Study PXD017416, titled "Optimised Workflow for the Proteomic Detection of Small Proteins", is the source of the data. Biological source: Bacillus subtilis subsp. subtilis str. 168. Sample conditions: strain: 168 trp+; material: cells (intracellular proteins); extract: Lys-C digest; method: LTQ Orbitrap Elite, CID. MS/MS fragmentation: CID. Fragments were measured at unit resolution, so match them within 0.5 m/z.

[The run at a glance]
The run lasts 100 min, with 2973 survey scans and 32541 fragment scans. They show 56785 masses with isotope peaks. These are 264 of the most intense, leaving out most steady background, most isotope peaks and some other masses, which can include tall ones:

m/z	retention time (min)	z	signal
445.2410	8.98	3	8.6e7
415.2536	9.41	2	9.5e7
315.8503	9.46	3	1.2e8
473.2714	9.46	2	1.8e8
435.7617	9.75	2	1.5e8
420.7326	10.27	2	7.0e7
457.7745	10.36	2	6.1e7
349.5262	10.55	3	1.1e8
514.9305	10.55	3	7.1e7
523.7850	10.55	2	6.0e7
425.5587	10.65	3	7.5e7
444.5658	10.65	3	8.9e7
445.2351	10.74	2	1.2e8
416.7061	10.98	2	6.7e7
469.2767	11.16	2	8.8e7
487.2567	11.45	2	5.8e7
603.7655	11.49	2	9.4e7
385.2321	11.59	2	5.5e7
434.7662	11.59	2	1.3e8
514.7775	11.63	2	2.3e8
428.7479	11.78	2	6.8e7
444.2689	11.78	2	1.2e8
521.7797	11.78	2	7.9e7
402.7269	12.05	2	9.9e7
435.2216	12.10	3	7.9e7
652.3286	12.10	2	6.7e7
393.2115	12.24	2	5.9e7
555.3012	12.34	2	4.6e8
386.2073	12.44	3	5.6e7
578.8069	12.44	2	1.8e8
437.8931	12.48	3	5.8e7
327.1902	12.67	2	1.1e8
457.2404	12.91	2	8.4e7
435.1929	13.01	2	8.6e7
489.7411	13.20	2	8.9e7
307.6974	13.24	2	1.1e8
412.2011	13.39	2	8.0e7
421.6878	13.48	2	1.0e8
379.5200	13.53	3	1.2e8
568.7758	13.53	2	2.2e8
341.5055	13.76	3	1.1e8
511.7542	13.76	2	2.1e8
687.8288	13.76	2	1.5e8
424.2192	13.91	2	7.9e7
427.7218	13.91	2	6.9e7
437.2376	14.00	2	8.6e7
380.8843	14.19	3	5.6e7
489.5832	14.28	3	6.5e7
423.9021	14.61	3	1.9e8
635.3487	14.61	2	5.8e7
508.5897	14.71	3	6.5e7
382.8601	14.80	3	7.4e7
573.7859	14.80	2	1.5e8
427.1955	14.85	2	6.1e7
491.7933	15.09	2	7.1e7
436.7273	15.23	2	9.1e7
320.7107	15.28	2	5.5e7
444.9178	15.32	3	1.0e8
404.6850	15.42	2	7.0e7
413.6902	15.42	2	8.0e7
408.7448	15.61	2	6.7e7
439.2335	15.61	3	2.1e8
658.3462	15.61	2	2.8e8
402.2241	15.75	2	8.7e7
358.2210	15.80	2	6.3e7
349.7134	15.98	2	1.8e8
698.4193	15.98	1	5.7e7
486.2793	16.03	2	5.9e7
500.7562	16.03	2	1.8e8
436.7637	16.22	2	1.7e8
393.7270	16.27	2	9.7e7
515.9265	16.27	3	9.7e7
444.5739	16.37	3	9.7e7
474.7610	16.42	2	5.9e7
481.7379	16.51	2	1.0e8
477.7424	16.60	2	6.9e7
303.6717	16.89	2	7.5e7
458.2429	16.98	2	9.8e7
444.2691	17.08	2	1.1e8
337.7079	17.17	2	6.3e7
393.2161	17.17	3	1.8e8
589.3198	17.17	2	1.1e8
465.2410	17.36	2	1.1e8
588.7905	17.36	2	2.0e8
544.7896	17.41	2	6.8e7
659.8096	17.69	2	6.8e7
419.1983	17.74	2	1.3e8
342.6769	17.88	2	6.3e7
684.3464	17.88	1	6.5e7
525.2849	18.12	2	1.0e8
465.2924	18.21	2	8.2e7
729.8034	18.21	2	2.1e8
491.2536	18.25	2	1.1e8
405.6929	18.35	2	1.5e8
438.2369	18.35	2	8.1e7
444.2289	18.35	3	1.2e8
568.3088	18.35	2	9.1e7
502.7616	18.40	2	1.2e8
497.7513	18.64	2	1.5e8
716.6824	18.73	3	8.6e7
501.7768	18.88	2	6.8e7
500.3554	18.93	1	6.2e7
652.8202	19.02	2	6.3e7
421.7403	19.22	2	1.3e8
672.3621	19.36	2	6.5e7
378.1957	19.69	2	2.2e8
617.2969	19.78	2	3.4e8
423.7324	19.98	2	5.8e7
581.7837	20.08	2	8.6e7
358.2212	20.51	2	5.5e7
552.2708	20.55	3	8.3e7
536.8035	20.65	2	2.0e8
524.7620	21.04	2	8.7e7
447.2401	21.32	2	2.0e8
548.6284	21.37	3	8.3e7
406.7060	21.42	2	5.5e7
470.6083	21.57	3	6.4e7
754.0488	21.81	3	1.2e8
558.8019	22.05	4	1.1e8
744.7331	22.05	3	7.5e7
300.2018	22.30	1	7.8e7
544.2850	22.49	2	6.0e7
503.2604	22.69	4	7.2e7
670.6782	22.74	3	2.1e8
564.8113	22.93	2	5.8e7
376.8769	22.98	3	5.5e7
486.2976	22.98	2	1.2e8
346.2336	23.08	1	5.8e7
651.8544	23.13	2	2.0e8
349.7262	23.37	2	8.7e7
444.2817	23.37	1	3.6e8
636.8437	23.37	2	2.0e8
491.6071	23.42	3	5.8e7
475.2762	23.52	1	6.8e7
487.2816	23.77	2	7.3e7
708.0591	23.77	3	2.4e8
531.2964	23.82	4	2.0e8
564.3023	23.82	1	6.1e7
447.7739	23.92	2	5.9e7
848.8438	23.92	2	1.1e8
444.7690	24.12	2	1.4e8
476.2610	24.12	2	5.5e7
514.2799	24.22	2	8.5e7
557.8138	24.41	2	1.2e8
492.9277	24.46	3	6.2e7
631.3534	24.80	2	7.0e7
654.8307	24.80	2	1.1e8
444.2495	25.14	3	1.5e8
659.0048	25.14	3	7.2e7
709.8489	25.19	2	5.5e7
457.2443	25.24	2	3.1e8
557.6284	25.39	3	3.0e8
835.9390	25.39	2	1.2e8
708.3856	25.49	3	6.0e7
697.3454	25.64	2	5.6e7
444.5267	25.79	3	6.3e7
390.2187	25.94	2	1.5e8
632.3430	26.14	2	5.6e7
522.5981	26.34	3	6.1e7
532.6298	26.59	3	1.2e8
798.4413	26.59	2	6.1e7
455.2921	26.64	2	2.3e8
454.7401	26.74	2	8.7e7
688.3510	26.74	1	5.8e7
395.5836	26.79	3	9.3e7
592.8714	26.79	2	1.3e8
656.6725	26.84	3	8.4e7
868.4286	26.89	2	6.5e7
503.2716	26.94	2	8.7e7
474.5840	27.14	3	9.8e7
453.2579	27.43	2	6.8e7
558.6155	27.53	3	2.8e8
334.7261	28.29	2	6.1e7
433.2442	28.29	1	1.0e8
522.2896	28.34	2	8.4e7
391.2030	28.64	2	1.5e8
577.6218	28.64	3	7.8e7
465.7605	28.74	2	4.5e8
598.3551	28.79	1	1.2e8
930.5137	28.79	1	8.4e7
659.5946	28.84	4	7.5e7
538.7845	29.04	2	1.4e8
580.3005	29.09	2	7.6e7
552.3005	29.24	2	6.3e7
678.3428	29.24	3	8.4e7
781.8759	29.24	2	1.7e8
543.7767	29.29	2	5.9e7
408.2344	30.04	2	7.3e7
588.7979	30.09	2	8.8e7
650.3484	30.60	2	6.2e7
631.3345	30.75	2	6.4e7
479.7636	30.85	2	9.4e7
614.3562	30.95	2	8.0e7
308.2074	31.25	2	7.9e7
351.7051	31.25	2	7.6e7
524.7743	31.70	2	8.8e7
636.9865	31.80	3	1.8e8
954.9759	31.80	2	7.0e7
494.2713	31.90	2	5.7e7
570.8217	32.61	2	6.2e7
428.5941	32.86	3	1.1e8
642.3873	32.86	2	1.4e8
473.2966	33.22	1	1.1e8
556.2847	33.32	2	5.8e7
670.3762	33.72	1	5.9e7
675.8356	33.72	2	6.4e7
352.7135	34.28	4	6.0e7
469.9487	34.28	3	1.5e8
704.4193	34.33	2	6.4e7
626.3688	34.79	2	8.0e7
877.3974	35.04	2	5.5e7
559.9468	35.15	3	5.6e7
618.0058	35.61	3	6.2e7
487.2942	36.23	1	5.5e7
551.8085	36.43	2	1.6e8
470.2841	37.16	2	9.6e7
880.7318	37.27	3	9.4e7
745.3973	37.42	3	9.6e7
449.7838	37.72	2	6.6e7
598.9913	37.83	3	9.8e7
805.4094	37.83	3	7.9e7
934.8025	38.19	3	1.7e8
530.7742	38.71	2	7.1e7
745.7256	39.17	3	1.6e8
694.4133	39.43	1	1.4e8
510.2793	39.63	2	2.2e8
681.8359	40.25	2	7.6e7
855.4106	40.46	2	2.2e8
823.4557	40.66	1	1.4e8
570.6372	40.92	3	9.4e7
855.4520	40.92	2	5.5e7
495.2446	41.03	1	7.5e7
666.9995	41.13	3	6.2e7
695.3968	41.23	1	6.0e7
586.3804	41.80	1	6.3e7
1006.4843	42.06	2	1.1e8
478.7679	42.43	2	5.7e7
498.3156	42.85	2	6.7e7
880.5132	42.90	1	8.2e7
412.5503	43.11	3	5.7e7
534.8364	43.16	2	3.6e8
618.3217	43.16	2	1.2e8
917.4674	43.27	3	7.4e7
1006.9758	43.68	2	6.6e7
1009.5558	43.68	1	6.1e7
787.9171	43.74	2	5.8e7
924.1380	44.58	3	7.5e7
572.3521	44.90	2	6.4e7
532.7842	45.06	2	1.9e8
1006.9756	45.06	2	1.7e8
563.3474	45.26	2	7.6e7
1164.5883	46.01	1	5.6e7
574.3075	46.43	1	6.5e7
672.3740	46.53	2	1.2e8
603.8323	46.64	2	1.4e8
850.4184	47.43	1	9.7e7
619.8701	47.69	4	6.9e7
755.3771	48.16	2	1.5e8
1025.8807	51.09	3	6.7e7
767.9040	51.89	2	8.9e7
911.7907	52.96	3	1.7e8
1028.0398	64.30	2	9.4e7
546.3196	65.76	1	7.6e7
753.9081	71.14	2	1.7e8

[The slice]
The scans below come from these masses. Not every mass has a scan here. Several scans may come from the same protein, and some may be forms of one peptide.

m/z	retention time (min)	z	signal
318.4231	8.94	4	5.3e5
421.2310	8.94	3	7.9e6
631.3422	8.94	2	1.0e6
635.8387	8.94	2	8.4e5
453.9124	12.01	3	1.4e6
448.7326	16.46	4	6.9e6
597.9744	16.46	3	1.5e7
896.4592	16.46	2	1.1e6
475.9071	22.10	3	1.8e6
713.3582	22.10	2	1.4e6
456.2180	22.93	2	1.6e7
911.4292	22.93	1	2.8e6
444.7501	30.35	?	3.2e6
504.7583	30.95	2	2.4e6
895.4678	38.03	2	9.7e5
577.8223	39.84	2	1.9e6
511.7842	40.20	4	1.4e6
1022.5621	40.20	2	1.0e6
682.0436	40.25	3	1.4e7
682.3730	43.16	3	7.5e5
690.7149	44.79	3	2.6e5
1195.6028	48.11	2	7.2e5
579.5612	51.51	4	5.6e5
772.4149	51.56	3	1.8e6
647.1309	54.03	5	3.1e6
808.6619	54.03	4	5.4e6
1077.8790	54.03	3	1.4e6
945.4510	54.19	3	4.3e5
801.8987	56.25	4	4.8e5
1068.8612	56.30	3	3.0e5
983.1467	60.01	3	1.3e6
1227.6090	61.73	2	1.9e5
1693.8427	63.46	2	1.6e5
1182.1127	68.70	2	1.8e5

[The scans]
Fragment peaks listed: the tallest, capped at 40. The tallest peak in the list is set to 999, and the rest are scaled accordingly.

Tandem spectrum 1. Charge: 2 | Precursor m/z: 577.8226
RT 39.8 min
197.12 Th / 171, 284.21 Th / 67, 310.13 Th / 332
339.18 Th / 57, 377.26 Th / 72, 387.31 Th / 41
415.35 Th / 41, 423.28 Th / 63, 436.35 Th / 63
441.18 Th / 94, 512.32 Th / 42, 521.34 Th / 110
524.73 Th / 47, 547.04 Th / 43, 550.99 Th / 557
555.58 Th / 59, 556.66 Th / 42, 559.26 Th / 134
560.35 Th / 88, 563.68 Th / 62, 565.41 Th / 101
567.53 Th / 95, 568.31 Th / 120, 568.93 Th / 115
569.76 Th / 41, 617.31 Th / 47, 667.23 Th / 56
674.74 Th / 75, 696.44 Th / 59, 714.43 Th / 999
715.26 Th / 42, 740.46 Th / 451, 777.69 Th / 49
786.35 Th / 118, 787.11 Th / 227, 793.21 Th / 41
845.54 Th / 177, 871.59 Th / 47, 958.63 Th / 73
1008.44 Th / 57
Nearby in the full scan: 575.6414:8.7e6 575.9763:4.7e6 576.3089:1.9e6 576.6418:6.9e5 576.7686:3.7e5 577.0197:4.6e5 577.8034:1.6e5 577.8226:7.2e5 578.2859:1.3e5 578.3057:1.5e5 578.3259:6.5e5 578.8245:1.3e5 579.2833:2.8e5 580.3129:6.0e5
Call: [+26.0157]-IGIMPGYIHK (likely, 70%); else something else (unlikely, 30%)
Labelled peaks:
| m/z | ion |
|---|---|
| 197.12 | b2 |
| 284.21 | y2 |
| 310.13 | b3 |
| 441.18 | b4 |
| 568.93 | prec-H2O++ |
| 617.31 | y5 |
| 696.44 | y6-H2O |
| 714.43 | y6 |
| 715.26 | y6 isotope |
| 740.46 | b7-H2O |
| 845.54 | y7 |
| 871.59 | b8 |
| 958.63 | y8 |
| 1008.44 | b9 |

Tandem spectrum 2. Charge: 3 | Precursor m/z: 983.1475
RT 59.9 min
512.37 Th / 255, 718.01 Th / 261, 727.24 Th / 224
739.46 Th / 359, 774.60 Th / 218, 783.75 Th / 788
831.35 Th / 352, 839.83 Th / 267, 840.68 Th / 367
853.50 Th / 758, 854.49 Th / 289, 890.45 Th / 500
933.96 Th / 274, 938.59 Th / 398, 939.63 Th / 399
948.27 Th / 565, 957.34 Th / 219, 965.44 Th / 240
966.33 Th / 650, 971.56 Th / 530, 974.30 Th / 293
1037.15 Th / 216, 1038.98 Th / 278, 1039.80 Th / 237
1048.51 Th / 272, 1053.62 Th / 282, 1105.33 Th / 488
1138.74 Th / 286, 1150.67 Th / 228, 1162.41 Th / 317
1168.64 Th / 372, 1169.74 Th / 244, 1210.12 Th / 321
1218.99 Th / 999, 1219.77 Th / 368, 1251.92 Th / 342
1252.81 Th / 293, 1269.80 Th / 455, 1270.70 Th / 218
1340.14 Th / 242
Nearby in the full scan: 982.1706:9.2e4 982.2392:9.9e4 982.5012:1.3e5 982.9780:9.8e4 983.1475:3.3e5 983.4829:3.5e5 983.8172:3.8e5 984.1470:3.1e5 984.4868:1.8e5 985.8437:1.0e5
Call: THESDTGSPEVQIAILTDSINNLNEHL (confident, 99%)
Labelled peaks:
| m/z | ion |
|---|---|
| 512.37 | y4 |
| 718.01 | b14-H2O++ |
| 727.24 | b14++ |
| 739.46 | y6 |
| 774.60 | b15-H2O++ |
| 783.75 | b15++ or y14++ |
| 840.68 | y15++ |
| 853.50 | y7 |
| 854.49 | y7 isotope |
| 890.45 | b17++ |
| 948.27 | b18++ |
| 1048.51 | b20++ |
| 1053.62 | y9 |
| 1105.33 | b21++ |
| 1150.67 | y10-H2O |
| 1162.41 | b22++ |
| 1168.64 | y10 |
| 1169.74 | y10 isotope |
| 1218.99 | b23++ |
| 1269.80 | y11 |
| 1270.70 | y11 isotope |
| 1340.14 | b25++ |

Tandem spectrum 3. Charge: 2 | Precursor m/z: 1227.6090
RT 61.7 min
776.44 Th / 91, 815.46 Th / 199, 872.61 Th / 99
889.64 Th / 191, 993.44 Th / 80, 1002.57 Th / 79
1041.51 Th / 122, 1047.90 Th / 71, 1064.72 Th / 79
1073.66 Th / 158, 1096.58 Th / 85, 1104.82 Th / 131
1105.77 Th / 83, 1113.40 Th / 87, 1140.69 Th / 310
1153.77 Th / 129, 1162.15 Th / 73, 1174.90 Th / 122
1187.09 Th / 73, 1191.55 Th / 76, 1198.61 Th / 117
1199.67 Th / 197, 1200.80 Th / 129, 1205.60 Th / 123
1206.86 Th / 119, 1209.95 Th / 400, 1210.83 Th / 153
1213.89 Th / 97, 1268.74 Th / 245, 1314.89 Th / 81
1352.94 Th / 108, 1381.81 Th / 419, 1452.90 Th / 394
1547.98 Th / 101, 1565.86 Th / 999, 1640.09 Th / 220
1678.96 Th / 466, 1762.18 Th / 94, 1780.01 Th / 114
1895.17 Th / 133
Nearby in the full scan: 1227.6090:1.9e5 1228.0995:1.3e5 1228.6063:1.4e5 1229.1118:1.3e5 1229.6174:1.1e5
Call: THESDTGSPEVQIAILTDSINNL (confident, 99%)
Labelled peaks:
| m/z | ion |
|---|---|
| 776.44 | y7 |
| 815.46 | b8 |
| 872.61 | y8-NH3 |
| 889.64 | y8 |
| 1002.57 | y9 |
| 1041.51 | b10 |
| 1073.66 | y10 |
| 1140.69 | b11 |
| 1162.15 | b22++ |
| 1268.74 | b12 |
| 1314.89 | y12 |
| 1381.81 | b13 |
| 1452.90 | b14 |
| 1547.98 | b15-H2O |
| 1565.86 | b15 |
| 1640.09 | y15 |
| 1678.96 | b16 |
| 1780.01 | b17 |
| 1895.17 | b18 |

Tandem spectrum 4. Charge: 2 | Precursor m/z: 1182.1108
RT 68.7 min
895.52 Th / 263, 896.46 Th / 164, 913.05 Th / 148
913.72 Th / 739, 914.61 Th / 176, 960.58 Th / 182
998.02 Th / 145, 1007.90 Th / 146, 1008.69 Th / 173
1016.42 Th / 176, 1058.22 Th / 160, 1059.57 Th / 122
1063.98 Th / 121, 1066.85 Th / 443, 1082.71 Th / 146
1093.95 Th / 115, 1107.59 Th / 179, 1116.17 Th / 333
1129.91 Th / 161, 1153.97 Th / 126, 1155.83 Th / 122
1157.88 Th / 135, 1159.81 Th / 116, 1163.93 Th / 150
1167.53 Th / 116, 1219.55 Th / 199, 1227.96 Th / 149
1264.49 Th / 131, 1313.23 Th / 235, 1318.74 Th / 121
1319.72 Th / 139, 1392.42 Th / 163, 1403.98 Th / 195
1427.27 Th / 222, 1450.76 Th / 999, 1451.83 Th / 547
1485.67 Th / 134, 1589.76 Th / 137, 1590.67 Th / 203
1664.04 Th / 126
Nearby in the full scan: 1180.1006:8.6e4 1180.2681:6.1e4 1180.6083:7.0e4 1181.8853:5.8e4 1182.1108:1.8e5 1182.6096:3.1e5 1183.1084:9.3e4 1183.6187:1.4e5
Call: TETGLVVNVPFFVNEGDTLVVN (possible, 60%); else something else (possible, 40%)
Labelled peaks:
| m/z | ion |
|---|---|
| 895.52 | b9-H2O |
| 913.72 | b9 |
| 914.61 | b9 isotope |
| 960.58 | y9 |
| 1059.57 | y10 |
| 1157.88 | b11 |
| 1403.98 | b13 |
| 1450.76 | y13 |
| 1451.83 | y13 isotope |
| 1664.04 | y15 |

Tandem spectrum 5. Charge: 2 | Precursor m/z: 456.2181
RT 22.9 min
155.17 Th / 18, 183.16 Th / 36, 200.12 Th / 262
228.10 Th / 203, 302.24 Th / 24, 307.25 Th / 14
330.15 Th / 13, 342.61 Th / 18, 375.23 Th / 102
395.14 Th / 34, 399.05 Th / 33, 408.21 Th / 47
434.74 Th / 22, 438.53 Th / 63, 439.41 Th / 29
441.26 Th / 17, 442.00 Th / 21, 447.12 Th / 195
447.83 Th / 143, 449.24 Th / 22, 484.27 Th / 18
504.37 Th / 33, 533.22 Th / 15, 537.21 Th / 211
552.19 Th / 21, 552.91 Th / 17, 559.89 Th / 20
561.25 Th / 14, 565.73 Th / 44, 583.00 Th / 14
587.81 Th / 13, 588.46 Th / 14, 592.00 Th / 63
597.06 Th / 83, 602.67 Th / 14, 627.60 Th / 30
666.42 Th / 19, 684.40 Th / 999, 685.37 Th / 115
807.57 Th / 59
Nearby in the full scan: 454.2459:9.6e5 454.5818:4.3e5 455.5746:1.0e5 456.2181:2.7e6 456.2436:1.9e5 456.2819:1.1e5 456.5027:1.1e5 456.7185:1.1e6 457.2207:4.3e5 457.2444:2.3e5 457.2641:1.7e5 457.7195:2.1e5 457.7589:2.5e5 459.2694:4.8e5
Call: NLFETC[+57.0215]K (confident, 99%)
Labelled peaks:
| m/z | ion |
|---|---|
| 200.12 | a2 |
| 228.10 | b2 |
| 375.23 | b3 |
| 408.21 | y3 |
| 447.12 | prec-H2O++ |
| 504.37 | b4 |
| 537.21 | y4 |
| 684.40 | y5 |
| 685.37 | y5 isotope |

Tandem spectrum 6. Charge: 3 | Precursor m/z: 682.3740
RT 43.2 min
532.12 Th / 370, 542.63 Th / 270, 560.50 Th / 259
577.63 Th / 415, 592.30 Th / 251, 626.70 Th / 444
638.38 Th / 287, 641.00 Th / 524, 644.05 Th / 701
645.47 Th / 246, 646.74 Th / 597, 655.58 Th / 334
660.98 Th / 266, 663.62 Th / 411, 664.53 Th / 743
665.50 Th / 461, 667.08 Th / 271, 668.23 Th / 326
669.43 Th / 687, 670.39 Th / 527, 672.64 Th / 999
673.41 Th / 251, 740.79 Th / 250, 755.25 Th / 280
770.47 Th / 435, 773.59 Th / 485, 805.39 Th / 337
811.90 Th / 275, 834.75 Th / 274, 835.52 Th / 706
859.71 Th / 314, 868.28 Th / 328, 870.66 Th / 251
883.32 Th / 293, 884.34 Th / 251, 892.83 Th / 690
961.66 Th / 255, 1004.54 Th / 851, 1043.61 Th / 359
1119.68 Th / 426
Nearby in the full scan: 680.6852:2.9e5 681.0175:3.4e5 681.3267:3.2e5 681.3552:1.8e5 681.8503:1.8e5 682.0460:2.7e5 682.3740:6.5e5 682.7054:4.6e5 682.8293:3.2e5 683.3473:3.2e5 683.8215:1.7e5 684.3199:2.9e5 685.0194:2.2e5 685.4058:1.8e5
Call: no peptide assigned

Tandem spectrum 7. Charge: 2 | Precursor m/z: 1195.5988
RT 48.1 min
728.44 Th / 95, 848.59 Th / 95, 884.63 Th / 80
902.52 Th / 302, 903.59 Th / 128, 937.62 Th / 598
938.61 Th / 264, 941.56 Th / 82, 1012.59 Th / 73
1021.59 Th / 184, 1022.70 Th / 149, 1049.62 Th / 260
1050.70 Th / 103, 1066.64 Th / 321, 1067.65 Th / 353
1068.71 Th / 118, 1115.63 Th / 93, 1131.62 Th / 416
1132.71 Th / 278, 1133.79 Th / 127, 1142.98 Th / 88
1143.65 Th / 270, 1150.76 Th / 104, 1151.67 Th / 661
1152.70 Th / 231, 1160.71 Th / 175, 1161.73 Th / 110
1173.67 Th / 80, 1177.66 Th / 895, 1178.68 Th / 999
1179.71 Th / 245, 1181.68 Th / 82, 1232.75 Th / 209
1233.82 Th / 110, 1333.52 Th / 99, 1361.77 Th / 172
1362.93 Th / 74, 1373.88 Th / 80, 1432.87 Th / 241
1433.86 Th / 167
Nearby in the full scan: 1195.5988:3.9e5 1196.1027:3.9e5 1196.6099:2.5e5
Call: TLNAC[+57.0215]GIEVAETPSVM[+57.0215]GETLIK (unlikely, 30%); else TLNAC[+57.0215]GIEVAETPSVMGE[+57.0215]TLIK (unlikely, 10%); else something else (possible, 60%)
Labelled peaks under the best match:
| m/z | ion |
|---|---|
| 848.59 | y7 |
| 941.56 | b9-NH3 |
| 1012.59 | b10-NH3 |
| 1131.62 | y10 |
| 1132.71 | y10 isotope |
| 1232.75 | y11 |
| 1233.82 | y11 isotope |
| 1361.77 | y12 |
| 1362.93 | y12 isotope |
| 1432.87 | y13 |
| 1433.86 | y13 isotope |

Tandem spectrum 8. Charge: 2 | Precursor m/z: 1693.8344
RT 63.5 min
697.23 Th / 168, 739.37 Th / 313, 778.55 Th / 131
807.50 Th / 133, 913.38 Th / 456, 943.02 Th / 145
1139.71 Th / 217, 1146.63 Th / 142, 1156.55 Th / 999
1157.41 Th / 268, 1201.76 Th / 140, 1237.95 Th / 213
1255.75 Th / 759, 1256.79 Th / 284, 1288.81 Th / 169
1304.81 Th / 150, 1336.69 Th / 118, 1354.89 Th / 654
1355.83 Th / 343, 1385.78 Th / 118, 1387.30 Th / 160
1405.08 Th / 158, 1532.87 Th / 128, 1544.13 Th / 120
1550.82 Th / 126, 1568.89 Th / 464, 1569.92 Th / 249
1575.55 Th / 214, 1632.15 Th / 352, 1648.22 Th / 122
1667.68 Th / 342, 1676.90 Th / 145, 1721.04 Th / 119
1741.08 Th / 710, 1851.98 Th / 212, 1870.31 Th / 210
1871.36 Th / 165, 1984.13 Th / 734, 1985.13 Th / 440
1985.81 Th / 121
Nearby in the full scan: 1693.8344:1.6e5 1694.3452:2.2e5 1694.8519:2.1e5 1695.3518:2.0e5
Call: TETGLVVNVPFFVNEGDTLVVNTSDGSYVSRA (probable, 90%)
Labelled peaks:
| m/z | ion |
|---|---|
| 739.37 | y7 |
| 913.38 | b9 |
| 1139.71 | b11-H2O or y11-NH3 |
| 1156.55 | y11 |
| 1157.41 | y11 isotope |
| 1237.95 | y23++ |
| 1255.75 | y12 |
| 1256.79 | y12 isotope |
| 1304.81 | b12 |
| 1336.69 | y13-H2O |
| 1354.89 | y13 |
| 1355.83 | y13 isotope |
| 1385.78 | b13-H2O |
| 1550.82 | y15-H2O |
| 1568.89 | y15 |
| 1569.92 | y15 isotope |
| 1741.08 | y17 |
| 1851.98 | y18-H2O |
| 1984.13 | y19 |
| 1985.13 | y19 isotope |

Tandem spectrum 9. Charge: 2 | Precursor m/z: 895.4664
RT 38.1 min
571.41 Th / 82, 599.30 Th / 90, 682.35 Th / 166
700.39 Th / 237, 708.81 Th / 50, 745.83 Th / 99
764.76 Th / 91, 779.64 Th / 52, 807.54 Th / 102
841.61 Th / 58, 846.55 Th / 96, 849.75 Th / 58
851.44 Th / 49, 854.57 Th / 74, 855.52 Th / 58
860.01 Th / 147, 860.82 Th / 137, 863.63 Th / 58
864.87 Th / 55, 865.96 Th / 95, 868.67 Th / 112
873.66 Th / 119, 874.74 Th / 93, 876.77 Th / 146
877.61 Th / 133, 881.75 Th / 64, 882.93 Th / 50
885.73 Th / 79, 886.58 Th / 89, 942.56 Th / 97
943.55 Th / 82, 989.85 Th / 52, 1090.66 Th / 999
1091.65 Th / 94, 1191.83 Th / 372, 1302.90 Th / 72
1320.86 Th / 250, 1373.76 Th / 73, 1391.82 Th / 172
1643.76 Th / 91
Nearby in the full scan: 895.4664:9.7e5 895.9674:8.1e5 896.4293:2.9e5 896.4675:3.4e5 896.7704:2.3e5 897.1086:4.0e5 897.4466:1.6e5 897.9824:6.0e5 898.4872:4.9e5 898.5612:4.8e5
Call: GIEVAETPSVM[+15.9949]GETLIK (probable, 90%)
Labelled peaks:
| m/z | ion |
|---|---|
| 571.41 | a6 |
| 599.30 | b6 |
| 682.35 | b7-H2O |
| 700.39 | b7 |
| 745.83 | y14++ |
| 779.64 | b8-H2O |
| 807.54 | y7 |
| 886.58 | prec-H2O++ |
| 1090.66 | y10 |
| 1091.65 | y10 isotope |
| 1191.83 | y11 |
| 1302.90 | y12-H2O |
| 1320.86 | y12 |
| 1373.76 | y13-H2O |
| 1391.82 | y13 |
| 1643.76 | b16 |

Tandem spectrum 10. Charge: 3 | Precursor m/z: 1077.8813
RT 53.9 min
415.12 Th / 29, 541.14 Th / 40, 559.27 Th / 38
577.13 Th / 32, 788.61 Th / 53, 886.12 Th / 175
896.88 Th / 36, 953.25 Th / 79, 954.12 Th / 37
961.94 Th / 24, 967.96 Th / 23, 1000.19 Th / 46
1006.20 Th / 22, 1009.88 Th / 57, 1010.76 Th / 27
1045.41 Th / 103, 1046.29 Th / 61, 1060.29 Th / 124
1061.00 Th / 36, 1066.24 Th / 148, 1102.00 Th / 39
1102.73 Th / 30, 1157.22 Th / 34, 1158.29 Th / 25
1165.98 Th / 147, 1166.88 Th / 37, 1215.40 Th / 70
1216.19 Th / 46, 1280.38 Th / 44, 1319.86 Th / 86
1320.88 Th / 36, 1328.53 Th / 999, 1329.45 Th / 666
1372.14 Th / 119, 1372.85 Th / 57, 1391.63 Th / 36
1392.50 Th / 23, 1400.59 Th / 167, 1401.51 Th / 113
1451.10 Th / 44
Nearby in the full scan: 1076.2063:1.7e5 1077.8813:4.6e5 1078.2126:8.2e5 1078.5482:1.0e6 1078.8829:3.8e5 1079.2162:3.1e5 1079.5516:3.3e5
Call: ESDTGSPEVQIAILTDSINNLNEHLRTHK (probable, 90%)
Labelled peaks:
| m/z | ion |
|---|---|
| 415.12 | b4-H2O |
| 541.14 | y4 |
| 559.27 | b6-H2O |
| 577.13 | b6 |
| 788.61 | y13++ |
| 886.12 | y23+++ |
| 953.25 | y16++ |
| 1009.88 | y17++ |
| 1045.41 | y18++ |
| 1165.98 | y20++ |
| 1215.40 | y21++ |
| 1328.53 | y23++ |
| 1372.14 | y24++ |
| 1400.59 | y25++ |
| 1451.10 | y26++ |

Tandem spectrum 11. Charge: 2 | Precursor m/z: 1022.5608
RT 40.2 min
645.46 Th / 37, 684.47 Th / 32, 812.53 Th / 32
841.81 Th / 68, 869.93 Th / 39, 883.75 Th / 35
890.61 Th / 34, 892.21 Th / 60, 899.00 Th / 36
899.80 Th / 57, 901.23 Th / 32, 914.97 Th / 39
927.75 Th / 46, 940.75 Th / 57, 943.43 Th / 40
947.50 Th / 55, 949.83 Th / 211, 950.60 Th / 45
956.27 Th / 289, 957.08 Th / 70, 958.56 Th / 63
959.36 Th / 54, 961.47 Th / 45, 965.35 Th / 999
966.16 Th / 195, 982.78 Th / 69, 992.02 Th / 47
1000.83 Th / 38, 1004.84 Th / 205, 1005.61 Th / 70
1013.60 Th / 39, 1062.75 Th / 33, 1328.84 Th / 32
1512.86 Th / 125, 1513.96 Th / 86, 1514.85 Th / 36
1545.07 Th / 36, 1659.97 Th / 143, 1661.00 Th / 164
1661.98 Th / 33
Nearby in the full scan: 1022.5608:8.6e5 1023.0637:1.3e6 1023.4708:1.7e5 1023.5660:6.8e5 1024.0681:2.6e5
Call: DTRVIVQGITGSTALFHTK (confident, 99%)
Labelled peaks:
| m/z | ion |
|---|---|
| 645.46 | y5 |
| 684.47 | b6 |
| 812.53 | b7 |
| 943.43 | y9-H2O |
| 949.83 | b18++ |
| 956.27 | y18-H2O++ |
| 961.47 | y9 |
| 965.35 | y18++ |
| 982.78 | b9 |
| 1013.60 | prec-H2O++ |
| 1062.75 | y10 |
| 1328.84 | b13 |
| 1512.86 | b15 |
| 1513.96 | b15 isotope |
| 1659.97 | b16 |
| 1661.00 | b16 isotope |

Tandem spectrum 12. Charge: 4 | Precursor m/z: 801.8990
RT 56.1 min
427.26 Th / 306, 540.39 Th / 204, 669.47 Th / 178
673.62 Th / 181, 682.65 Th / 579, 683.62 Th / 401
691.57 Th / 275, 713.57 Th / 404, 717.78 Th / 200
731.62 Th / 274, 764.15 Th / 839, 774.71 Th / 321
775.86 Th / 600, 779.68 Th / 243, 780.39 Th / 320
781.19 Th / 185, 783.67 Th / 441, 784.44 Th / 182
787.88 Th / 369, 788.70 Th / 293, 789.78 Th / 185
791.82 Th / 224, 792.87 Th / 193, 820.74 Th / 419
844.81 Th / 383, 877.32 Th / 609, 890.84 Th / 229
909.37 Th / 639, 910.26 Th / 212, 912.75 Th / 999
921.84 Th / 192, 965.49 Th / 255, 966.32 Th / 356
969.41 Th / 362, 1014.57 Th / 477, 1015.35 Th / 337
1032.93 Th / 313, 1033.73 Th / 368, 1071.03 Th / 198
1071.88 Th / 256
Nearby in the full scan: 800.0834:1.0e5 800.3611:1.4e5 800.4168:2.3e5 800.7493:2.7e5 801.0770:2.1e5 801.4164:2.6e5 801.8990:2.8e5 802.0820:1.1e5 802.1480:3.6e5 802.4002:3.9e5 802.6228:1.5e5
Call: THESDTGSPEVQIAILTDSINNLNEHLRT (probable, 90%)
Labelled peaks:
| m/z | ion |
|---|---|
| 691.57 | b13++ |
| 713.57 | y12++ |
| 717.78 | b14-H2O++ |
| 783.67 | b15++ |
| 820.74 | y14++ |
| 877.32 | y15++ |
| 890.84 | b17++ |
| 912.75 | y16++ |
| 969.41 | y17++ |
| 1032.93 | y18++ |

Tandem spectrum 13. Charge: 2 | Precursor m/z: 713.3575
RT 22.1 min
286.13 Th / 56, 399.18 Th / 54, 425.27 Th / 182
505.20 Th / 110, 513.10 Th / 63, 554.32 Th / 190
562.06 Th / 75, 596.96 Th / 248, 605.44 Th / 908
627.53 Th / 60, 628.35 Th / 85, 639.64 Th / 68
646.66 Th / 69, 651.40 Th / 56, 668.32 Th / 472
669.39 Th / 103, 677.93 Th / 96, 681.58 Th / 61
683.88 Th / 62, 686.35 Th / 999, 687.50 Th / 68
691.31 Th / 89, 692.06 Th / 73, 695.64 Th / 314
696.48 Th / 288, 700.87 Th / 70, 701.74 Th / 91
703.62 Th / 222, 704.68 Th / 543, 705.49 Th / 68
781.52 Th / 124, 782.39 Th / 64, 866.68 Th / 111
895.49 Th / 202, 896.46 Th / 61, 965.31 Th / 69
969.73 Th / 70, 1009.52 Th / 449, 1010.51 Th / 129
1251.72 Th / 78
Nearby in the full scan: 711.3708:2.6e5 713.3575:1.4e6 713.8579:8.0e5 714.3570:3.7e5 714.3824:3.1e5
Call: TDSINNLNEHLR (confident, 99%)
Labelled peaks:
| m/z | ion |
|---|---|
| 286.13 | b3-H2O |
| 399.18 | b4-H2O |
| 425.27 | y3 |
| 505.20 | y8++ |
| 513.10 | b5-H2O |
| 554.32 | y4 |
| 562.06 | y9++ |
| 605.44 | y10++ |
| 628.35 | b6-NH3 |
| 651.40 | y5-NH3 |
| 668.32 | y5 |
| 669.39 | y5 isotope |
| 704.68 | prec-H2O++ |
| 781.52 | y6 |
| 782.39 | y6 isotope |
| 895.49 | y7 |
| 896.46 | y7 isotope |
| 1009.52 | y8 |
| 1010.51 | y8 isotope |
| 1251.72 | b11 |

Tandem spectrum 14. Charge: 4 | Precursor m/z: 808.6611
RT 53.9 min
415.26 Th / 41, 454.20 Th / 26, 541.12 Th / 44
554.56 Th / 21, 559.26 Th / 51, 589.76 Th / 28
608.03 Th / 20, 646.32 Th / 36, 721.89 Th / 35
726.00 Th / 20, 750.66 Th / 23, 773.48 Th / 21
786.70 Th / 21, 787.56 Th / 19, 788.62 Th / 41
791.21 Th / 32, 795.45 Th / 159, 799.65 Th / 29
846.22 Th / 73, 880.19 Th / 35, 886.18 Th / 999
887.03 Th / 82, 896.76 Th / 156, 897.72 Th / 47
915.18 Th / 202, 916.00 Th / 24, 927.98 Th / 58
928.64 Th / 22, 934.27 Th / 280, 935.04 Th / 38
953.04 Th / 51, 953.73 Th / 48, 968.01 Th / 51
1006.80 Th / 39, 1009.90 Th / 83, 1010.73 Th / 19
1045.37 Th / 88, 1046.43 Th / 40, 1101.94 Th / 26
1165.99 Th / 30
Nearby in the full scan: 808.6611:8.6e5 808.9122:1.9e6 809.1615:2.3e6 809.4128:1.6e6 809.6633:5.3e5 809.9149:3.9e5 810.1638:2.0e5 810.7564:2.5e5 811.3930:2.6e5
The same neutral mass as scan 10, in a different charge state and at about the same time. The peaks in common include that scan's y13++, y16++, y17++, y18++ and y23+++.
Call: ESDTGSPEVQIAILTDSINNLNEHLRTHK (confident, 99%)
Labelled peaks:
| m/z | ion |
|---|---|
| 559.26 | b6-H2O |
| 773.48 | y6-H2O |
| 788.62 | y13++ |
| 846.22 | y14++ |
| 886.18 | y23+++ |
| 896.76 | y15++ |
| 915.18 | y24+++ |
| 934.27 | y25+++ |
| 953.04 | y16++ |
| 1009.90 | y17++ |
| 1045.37 | y18++ |

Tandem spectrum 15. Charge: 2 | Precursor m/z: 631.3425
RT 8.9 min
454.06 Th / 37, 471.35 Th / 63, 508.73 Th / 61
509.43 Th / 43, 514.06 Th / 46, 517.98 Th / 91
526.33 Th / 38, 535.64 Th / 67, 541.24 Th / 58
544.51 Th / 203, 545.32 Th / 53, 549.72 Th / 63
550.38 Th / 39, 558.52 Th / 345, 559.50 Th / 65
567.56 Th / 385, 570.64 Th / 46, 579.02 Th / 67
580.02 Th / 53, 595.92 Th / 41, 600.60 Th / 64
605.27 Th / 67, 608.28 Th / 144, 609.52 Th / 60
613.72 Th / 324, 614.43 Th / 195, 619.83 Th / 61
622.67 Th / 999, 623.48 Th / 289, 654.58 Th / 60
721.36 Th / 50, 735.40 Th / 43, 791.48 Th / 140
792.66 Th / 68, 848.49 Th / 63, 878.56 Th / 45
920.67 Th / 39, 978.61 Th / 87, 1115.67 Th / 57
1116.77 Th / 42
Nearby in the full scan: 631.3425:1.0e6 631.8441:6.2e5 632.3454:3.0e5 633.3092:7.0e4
Call: NLNEHLRTHK (confident, 99%)
Labelled peaks:
| m/z | ion |
|---|---|
| 471.35 | b4 |
| 517.98 | y8++ |
| 541.24 | y4 |
| 558.52 | b9++ |
| 608.28 | b5 |
| 622.67 | prec-H2O++ |
| 654.58 | y5 |
| 721.36 | b6 |
| 791.48 | y6 |
| 792.66 | y6 isotope |
| 920.67 | y7 |
| 978.61 | b8 |
| 1115.67 | b9 |
| 1116.77 | b9 isotope |

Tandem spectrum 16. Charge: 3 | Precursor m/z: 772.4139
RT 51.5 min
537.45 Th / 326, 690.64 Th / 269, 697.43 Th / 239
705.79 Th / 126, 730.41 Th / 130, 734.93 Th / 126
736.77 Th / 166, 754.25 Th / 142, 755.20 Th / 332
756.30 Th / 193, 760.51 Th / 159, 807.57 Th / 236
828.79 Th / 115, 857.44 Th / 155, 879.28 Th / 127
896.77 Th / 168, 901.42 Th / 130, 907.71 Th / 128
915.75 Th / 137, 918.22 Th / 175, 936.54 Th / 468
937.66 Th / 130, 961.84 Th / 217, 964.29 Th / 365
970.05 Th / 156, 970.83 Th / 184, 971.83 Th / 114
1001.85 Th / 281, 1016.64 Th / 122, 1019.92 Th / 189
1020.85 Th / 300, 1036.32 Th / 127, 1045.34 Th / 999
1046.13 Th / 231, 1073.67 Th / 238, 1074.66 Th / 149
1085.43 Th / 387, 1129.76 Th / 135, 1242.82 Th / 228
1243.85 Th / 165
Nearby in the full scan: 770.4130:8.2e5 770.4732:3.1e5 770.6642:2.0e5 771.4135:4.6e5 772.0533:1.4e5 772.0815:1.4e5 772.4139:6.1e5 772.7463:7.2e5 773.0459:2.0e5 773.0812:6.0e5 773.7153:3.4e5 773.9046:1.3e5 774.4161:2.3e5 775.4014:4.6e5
Call: LLSSDERQSIIHEFTGLLEK (confident, 99%)
Labelled peaks:
| m/z | ion |
|---|---|
| 537.45 | y9++ |
| 690.64 | b12++ |
| 697.43 | y18+++ |
| 734.93 | y19+++ |
| 755.20 | b13++ |
| 807.57 | y7 |
| 828.79 | b14++ |
| 879.28 | b15++ |
| 907.71 | b16++ |
| 936.54 | y8 |
| 937.66 | y8 isotope |
| 964.29 | b17++ |
| 1001.85 | y17++ |
| 1016.64 | b9 |
| 1020.85 | b18++ |
| 1045.34 | y18++ |
| 1073.67 | y9 |
| 1074.66 | y9 isotope |
| 1085.43 | b19++ |
| 1129.76 | b10 |
| 1242.82 | b11 |
| 1243.85 | b11 isotope |

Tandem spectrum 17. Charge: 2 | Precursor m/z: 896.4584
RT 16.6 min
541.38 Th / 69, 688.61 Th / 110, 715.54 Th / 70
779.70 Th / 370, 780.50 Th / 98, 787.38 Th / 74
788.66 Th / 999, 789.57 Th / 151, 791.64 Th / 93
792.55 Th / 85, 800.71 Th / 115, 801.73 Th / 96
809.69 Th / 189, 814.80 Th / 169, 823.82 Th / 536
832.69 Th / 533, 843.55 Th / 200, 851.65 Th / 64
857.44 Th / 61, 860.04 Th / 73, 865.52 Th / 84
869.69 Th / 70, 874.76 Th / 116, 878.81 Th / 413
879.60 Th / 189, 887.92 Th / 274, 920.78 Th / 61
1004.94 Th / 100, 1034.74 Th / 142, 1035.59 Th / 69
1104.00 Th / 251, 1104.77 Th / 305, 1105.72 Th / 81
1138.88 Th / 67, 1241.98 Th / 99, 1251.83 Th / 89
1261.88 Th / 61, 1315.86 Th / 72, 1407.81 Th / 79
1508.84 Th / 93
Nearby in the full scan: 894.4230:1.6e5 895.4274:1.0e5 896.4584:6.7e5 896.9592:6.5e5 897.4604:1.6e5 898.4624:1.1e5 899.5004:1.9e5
Relative to scan 13, this peptide measures about 366.20 Da heavier. Recurring here: scan 13's b11. Moved by the same mass, divided by the ion's charge: that scan's y3 to 791.64 (y6 here), y4 to 920.78 (y7 here), y5 to 1034.74 (y8 here), y7 to 1261.88 (y10 here), y8++ to 688.61 (y11++ here).
Call: TDSINNLNEHLRTHK (confident, 99%)
Labelled peaks:
| m/z | ion |
|---|---|
| 541.38 | y4 |
| 688.61 | y11++ |
| 779.70 | y13-H2O++ |
| 788.66 | y13++ |
| 791.64 | y6 |
| 823.82 | b14++ |
| 887.92 | prec-H2O++ |
| 920.78 | y7 |
| 1034.74 | y8 |
| 1035.59 | y8 isotope |
| 1138.88 | b10 |
| 1251.83 | b11 |
| 1261.88 | y10 |
| 1407.81 | b12 |
| 1508.84 | b13 |

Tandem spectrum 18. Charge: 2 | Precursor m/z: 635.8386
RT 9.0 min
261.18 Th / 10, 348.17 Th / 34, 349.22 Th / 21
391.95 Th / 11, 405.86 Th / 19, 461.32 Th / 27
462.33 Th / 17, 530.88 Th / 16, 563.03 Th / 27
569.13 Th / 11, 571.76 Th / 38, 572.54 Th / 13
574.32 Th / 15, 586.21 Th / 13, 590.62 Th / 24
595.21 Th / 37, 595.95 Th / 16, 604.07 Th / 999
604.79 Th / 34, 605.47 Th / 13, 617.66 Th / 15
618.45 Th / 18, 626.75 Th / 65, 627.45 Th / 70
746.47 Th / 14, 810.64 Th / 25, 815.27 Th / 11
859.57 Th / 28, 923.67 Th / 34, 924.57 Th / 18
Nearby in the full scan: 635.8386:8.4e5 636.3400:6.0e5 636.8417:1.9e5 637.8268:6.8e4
Call: RM[+15.9949]GHAGAIISGGK (confident, 99%)
Labelled peaks:
| m/z | ion |
|---|---|
| 348.17 | y4 |
| 461.32 | y5 |
| 563.03 | b12++ |
| 810.64 | b8 |
| 923.67 | b9 |
| 924.57 | b9 isotope |

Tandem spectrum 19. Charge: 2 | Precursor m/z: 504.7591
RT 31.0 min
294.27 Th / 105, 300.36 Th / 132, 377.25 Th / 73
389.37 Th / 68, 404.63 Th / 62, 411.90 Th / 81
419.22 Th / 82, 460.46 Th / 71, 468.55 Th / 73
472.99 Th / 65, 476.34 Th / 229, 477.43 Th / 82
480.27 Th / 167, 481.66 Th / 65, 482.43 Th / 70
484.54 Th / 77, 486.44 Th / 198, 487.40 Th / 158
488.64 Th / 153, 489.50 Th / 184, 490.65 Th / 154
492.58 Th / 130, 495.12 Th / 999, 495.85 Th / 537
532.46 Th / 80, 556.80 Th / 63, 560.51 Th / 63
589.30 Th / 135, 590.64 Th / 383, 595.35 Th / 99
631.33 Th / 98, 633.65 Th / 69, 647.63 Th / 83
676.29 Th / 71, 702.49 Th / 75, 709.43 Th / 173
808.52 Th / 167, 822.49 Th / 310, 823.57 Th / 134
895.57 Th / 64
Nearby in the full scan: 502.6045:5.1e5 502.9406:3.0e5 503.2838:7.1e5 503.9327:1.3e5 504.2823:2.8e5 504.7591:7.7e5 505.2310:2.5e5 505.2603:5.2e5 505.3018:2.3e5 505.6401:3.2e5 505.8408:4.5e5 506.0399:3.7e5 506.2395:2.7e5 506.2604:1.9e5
Call: ISVNDFRTG (probable, 90%); else TVVNDWFK (unlikely, 5%)
Labelled peaks under the best match:
| m/z | ion |
|---|---|
| 300.36 | b3 |
| 480.27 | y4 |
| 495.85 | prec-H2O++ |
| 595.35 | y5 |
| 676.29 | b6 |
| 709.43 | y6 |
| 808.52 | y7 |
| 895.57 | y8 |

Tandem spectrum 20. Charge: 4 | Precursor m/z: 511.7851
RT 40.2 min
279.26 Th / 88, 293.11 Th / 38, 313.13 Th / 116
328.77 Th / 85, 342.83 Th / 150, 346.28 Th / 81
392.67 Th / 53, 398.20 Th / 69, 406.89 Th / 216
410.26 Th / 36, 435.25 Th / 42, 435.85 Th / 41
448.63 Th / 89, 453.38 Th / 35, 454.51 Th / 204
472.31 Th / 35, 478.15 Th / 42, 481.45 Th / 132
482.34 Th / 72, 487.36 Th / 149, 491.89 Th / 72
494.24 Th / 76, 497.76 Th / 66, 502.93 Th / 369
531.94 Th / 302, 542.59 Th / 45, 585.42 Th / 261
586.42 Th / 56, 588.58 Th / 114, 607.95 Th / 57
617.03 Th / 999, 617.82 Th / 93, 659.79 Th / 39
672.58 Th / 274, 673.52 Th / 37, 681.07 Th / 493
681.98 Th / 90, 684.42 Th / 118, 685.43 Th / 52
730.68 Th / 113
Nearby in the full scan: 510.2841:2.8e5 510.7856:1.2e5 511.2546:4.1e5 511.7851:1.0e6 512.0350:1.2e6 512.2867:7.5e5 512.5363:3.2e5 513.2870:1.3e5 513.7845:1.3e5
Call: DTRVIVQGITGSTALFHTK (probable, 90%)
Labelled peaks:
| m/z | ion |
|---|---|
| 342.83 | b6++ |
| 406.89 | b7++ |
| 454.51 | y13+++ |
| 472.31 | b4 |
| 481.45 | y9++ |
| 487.36 | y14+++ |
| 491.89 | b9++ |
| 531.94 | y10++ |
| 542.59 | b10++ |
| 585.42 | b5 |
| 586.42 | b5 isotope |
| 588.58 | y11++ |
| 617.03 | y12++ |
| 681.07 | y13++ |
| 684.42 | b6 |
| 685.43 | b6 isotope |
| 730.68 | y14++ |

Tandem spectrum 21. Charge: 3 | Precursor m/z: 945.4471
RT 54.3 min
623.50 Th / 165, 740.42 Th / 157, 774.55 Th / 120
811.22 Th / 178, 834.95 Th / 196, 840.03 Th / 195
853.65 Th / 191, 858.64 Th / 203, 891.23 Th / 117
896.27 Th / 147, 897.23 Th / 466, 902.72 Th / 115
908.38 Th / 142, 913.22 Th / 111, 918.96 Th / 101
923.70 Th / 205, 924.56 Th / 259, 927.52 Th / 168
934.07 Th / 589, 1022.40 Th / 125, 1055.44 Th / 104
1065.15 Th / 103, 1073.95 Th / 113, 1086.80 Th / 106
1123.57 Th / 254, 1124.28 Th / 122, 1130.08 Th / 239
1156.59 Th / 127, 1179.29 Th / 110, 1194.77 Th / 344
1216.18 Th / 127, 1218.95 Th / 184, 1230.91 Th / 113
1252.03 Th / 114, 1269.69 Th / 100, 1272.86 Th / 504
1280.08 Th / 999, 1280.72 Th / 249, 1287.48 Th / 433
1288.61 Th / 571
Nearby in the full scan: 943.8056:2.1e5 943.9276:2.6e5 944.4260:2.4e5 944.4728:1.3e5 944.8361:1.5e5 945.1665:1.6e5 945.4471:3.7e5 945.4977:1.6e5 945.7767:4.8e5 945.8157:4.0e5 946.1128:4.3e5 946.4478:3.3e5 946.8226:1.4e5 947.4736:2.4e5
Relative to scan 2, the neutral mass is about 113.10 Da lighter. Recurring here: scan 2's b23++. Shifted by that mass: scan 2's y7 to 740.42 (y6 here), y10 to 1055.44 (y9 here), y11 to 1156.59 (y10 here).
Call: THESDTGSPEVQIAILTDSINNLNEH (probable, 85%); else something else (unlikely, 15%)
Labelled peaks:
| m/z | ion |
|---|---|
| 740.42 | y6 |
| 774.55 | b15-H2O++ |
| 840.03 | b16++ |
| 853.65 | y7 |
| 897.23 | y16++ |
| 1055.44 | y9 |
| 1156.59 | y10 |
| 1218.95 | b23++ |
| 1269.69 | y11 |

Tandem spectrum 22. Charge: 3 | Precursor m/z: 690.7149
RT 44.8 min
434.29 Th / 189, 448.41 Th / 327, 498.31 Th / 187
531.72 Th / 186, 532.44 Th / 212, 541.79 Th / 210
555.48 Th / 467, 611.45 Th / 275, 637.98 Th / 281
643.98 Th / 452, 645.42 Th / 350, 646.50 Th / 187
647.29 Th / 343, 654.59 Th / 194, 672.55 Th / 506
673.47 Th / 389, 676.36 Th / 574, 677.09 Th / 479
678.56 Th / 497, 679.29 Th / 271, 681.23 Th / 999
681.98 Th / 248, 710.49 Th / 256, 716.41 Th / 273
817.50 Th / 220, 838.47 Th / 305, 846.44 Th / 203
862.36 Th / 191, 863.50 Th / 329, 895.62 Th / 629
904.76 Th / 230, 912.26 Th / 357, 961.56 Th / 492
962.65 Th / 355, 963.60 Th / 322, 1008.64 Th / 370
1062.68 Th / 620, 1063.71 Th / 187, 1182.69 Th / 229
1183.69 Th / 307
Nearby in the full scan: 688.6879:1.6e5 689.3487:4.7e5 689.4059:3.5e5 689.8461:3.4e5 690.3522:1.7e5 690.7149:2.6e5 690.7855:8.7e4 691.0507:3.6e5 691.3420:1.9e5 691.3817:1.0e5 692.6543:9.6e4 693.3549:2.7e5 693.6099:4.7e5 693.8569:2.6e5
Relative to scan 20, the neutral mass is about 26.01 Da heavier. Recurring here: scan 20's y10++ and y13++. Moved by the same mass, divided by the ion's charge: scan 20's b4 to 498.31, b5 to 611.45, b6 to 710.49, b10++ to 555.48.
Call: [+26.0157]-DTRVIVQGITGSTALFHTK (likely, 70%); else something else (unlikely, 30%)
Labelled peaks:
| m/z | ion |
|---|---|
| 448.41 | b8++ |
| 498.31 | b4 |
| 531.72 | y10++ |
| 555.48 | b10++ |
| 611.45 | b5 |
| 643.98 | y18+++ |
| 645.42 | y5 |
| 646.50 | y5 isotope |
| 681.23 | y13++ |
| 710.49 | b6 |
| 716.41 | y6 |
| 817.50 | y7 |
| 838.47 | b7 |
| 895.62 | b8 |
| 912.26 | b17++ |
| 961.56 | y9 |
| 1008.64 | b9 |
| 1062.68 | y10 |
| 1063.71 | y10 isotope |

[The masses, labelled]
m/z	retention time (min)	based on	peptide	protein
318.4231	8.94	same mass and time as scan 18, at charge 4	RM[+15.9949]GHAGAIISGGK	sucD
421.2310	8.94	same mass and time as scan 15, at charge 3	NLNEHLRTHK	rpsO
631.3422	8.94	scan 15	NLNEHLRTHK	rpsO
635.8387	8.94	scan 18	RM[+15.9949]GHAGAIISGGK	sucD
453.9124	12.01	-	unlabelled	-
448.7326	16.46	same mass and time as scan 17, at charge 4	TDSINNLNEHLRTHK	rpsO
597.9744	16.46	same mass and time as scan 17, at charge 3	TDSINNLNEHLRTHK	rpsO
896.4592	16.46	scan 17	TDSINNLNEHLRTHK	rpsO
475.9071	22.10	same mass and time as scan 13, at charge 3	TDSINNLNEHLR	rpsO
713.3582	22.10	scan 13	TDSINNLNEHLR	rpsO
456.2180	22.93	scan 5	NLFETC[+57.0215]K	sucD
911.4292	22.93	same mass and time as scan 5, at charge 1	NLFETC[+57.0215]K	sucD
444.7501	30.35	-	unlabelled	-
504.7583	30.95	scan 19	ISVNDFRTG	efp
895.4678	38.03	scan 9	GIEVAETPSVM[+15.9949]GETLIK	sucD
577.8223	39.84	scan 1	[+26.0157]-IGIMPGYIHK (uncertain)	sucD, if the peptide is right
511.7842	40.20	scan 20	DTRVIVQGITGSTALFHTK	sucD
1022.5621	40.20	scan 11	DTRVIVQGITGSTALFHTK	sucD
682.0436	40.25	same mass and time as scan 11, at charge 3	DTRVIVQGITGSTALFHTK	sucD
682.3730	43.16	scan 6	unlabelled	-
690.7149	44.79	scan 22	[+26.0157]-DTRVIVQGITGSTALFHTK (uncertain)	sucD, if the peptide is right
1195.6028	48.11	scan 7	TLNAC[+57.0215]GIEVAETPSVM[+57.0215]GETLIK (only a guess)	sucD, if the peptide is right
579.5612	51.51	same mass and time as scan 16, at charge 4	LLSSDERQSIIHEFTGLLEK	chdC
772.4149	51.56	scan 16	LLSSDERQSIIHEFTGLLEK	chdC
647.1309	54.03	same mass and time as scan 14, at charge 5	ESDTGSPEVQIAILTDSINNLNEHLRTHK	rpsO
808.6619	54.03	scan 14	ESDTGSPEVQIAILTDSINNLNEHLRTHK	rpsO
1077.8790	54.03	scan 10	ESDTGSPEVQIAILTDSINNLNEHLRTHK	rpsO
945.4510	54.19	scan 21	THESDTGSPEVQIAILTDSINNLNEH	rpsO
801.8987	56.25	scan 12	THESDTGSPEVQIAILTDSINNLNEHLRT	rpsO
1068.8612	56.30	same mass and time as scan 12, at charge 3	THESDTGSPEVQIAILTDSINNLNEHLRT	rpsO
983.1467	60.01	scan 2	THESDTGSPEVQIAILTDSINNLNEHL	rpsO
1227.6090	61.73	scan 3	THESDTGSPEVQIAILTDSINNL	rpsO
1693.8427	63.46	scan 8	TETGLVVNVPFFVNEGDTLVVNTSDGSYVSRA	efp
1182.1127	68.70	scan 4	TETGLVVNVPFFVNEGDTLVVN (uncertain)	efp, if the peptide is right

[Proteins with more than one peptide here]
- Scans 2, 3, 10, 12, 13, 14, 15, 17 and 21: 8 peptides of Small ribosomal subunit protein uS15 (rpsO, P21473). These scans cover residues 17-47 of its 89 residues.
- Scans 5, 9, 11, 18 and 20: 4 peptides of Succinate--CoA ligase [ADP-forming] subunit alpha (sucD, P80865). These scans cover residues 8-26, 244-256, 270-286 and 292-298 of its 300 residues. Scans 1, 7 and 22 may belong here too.
- Scans 8 and 19: 2 peptides of Elongation factor P (efp, P49778). These scans cover residues 2-10 and 154-185 of its 185 residues. Scan 4 may belong here too.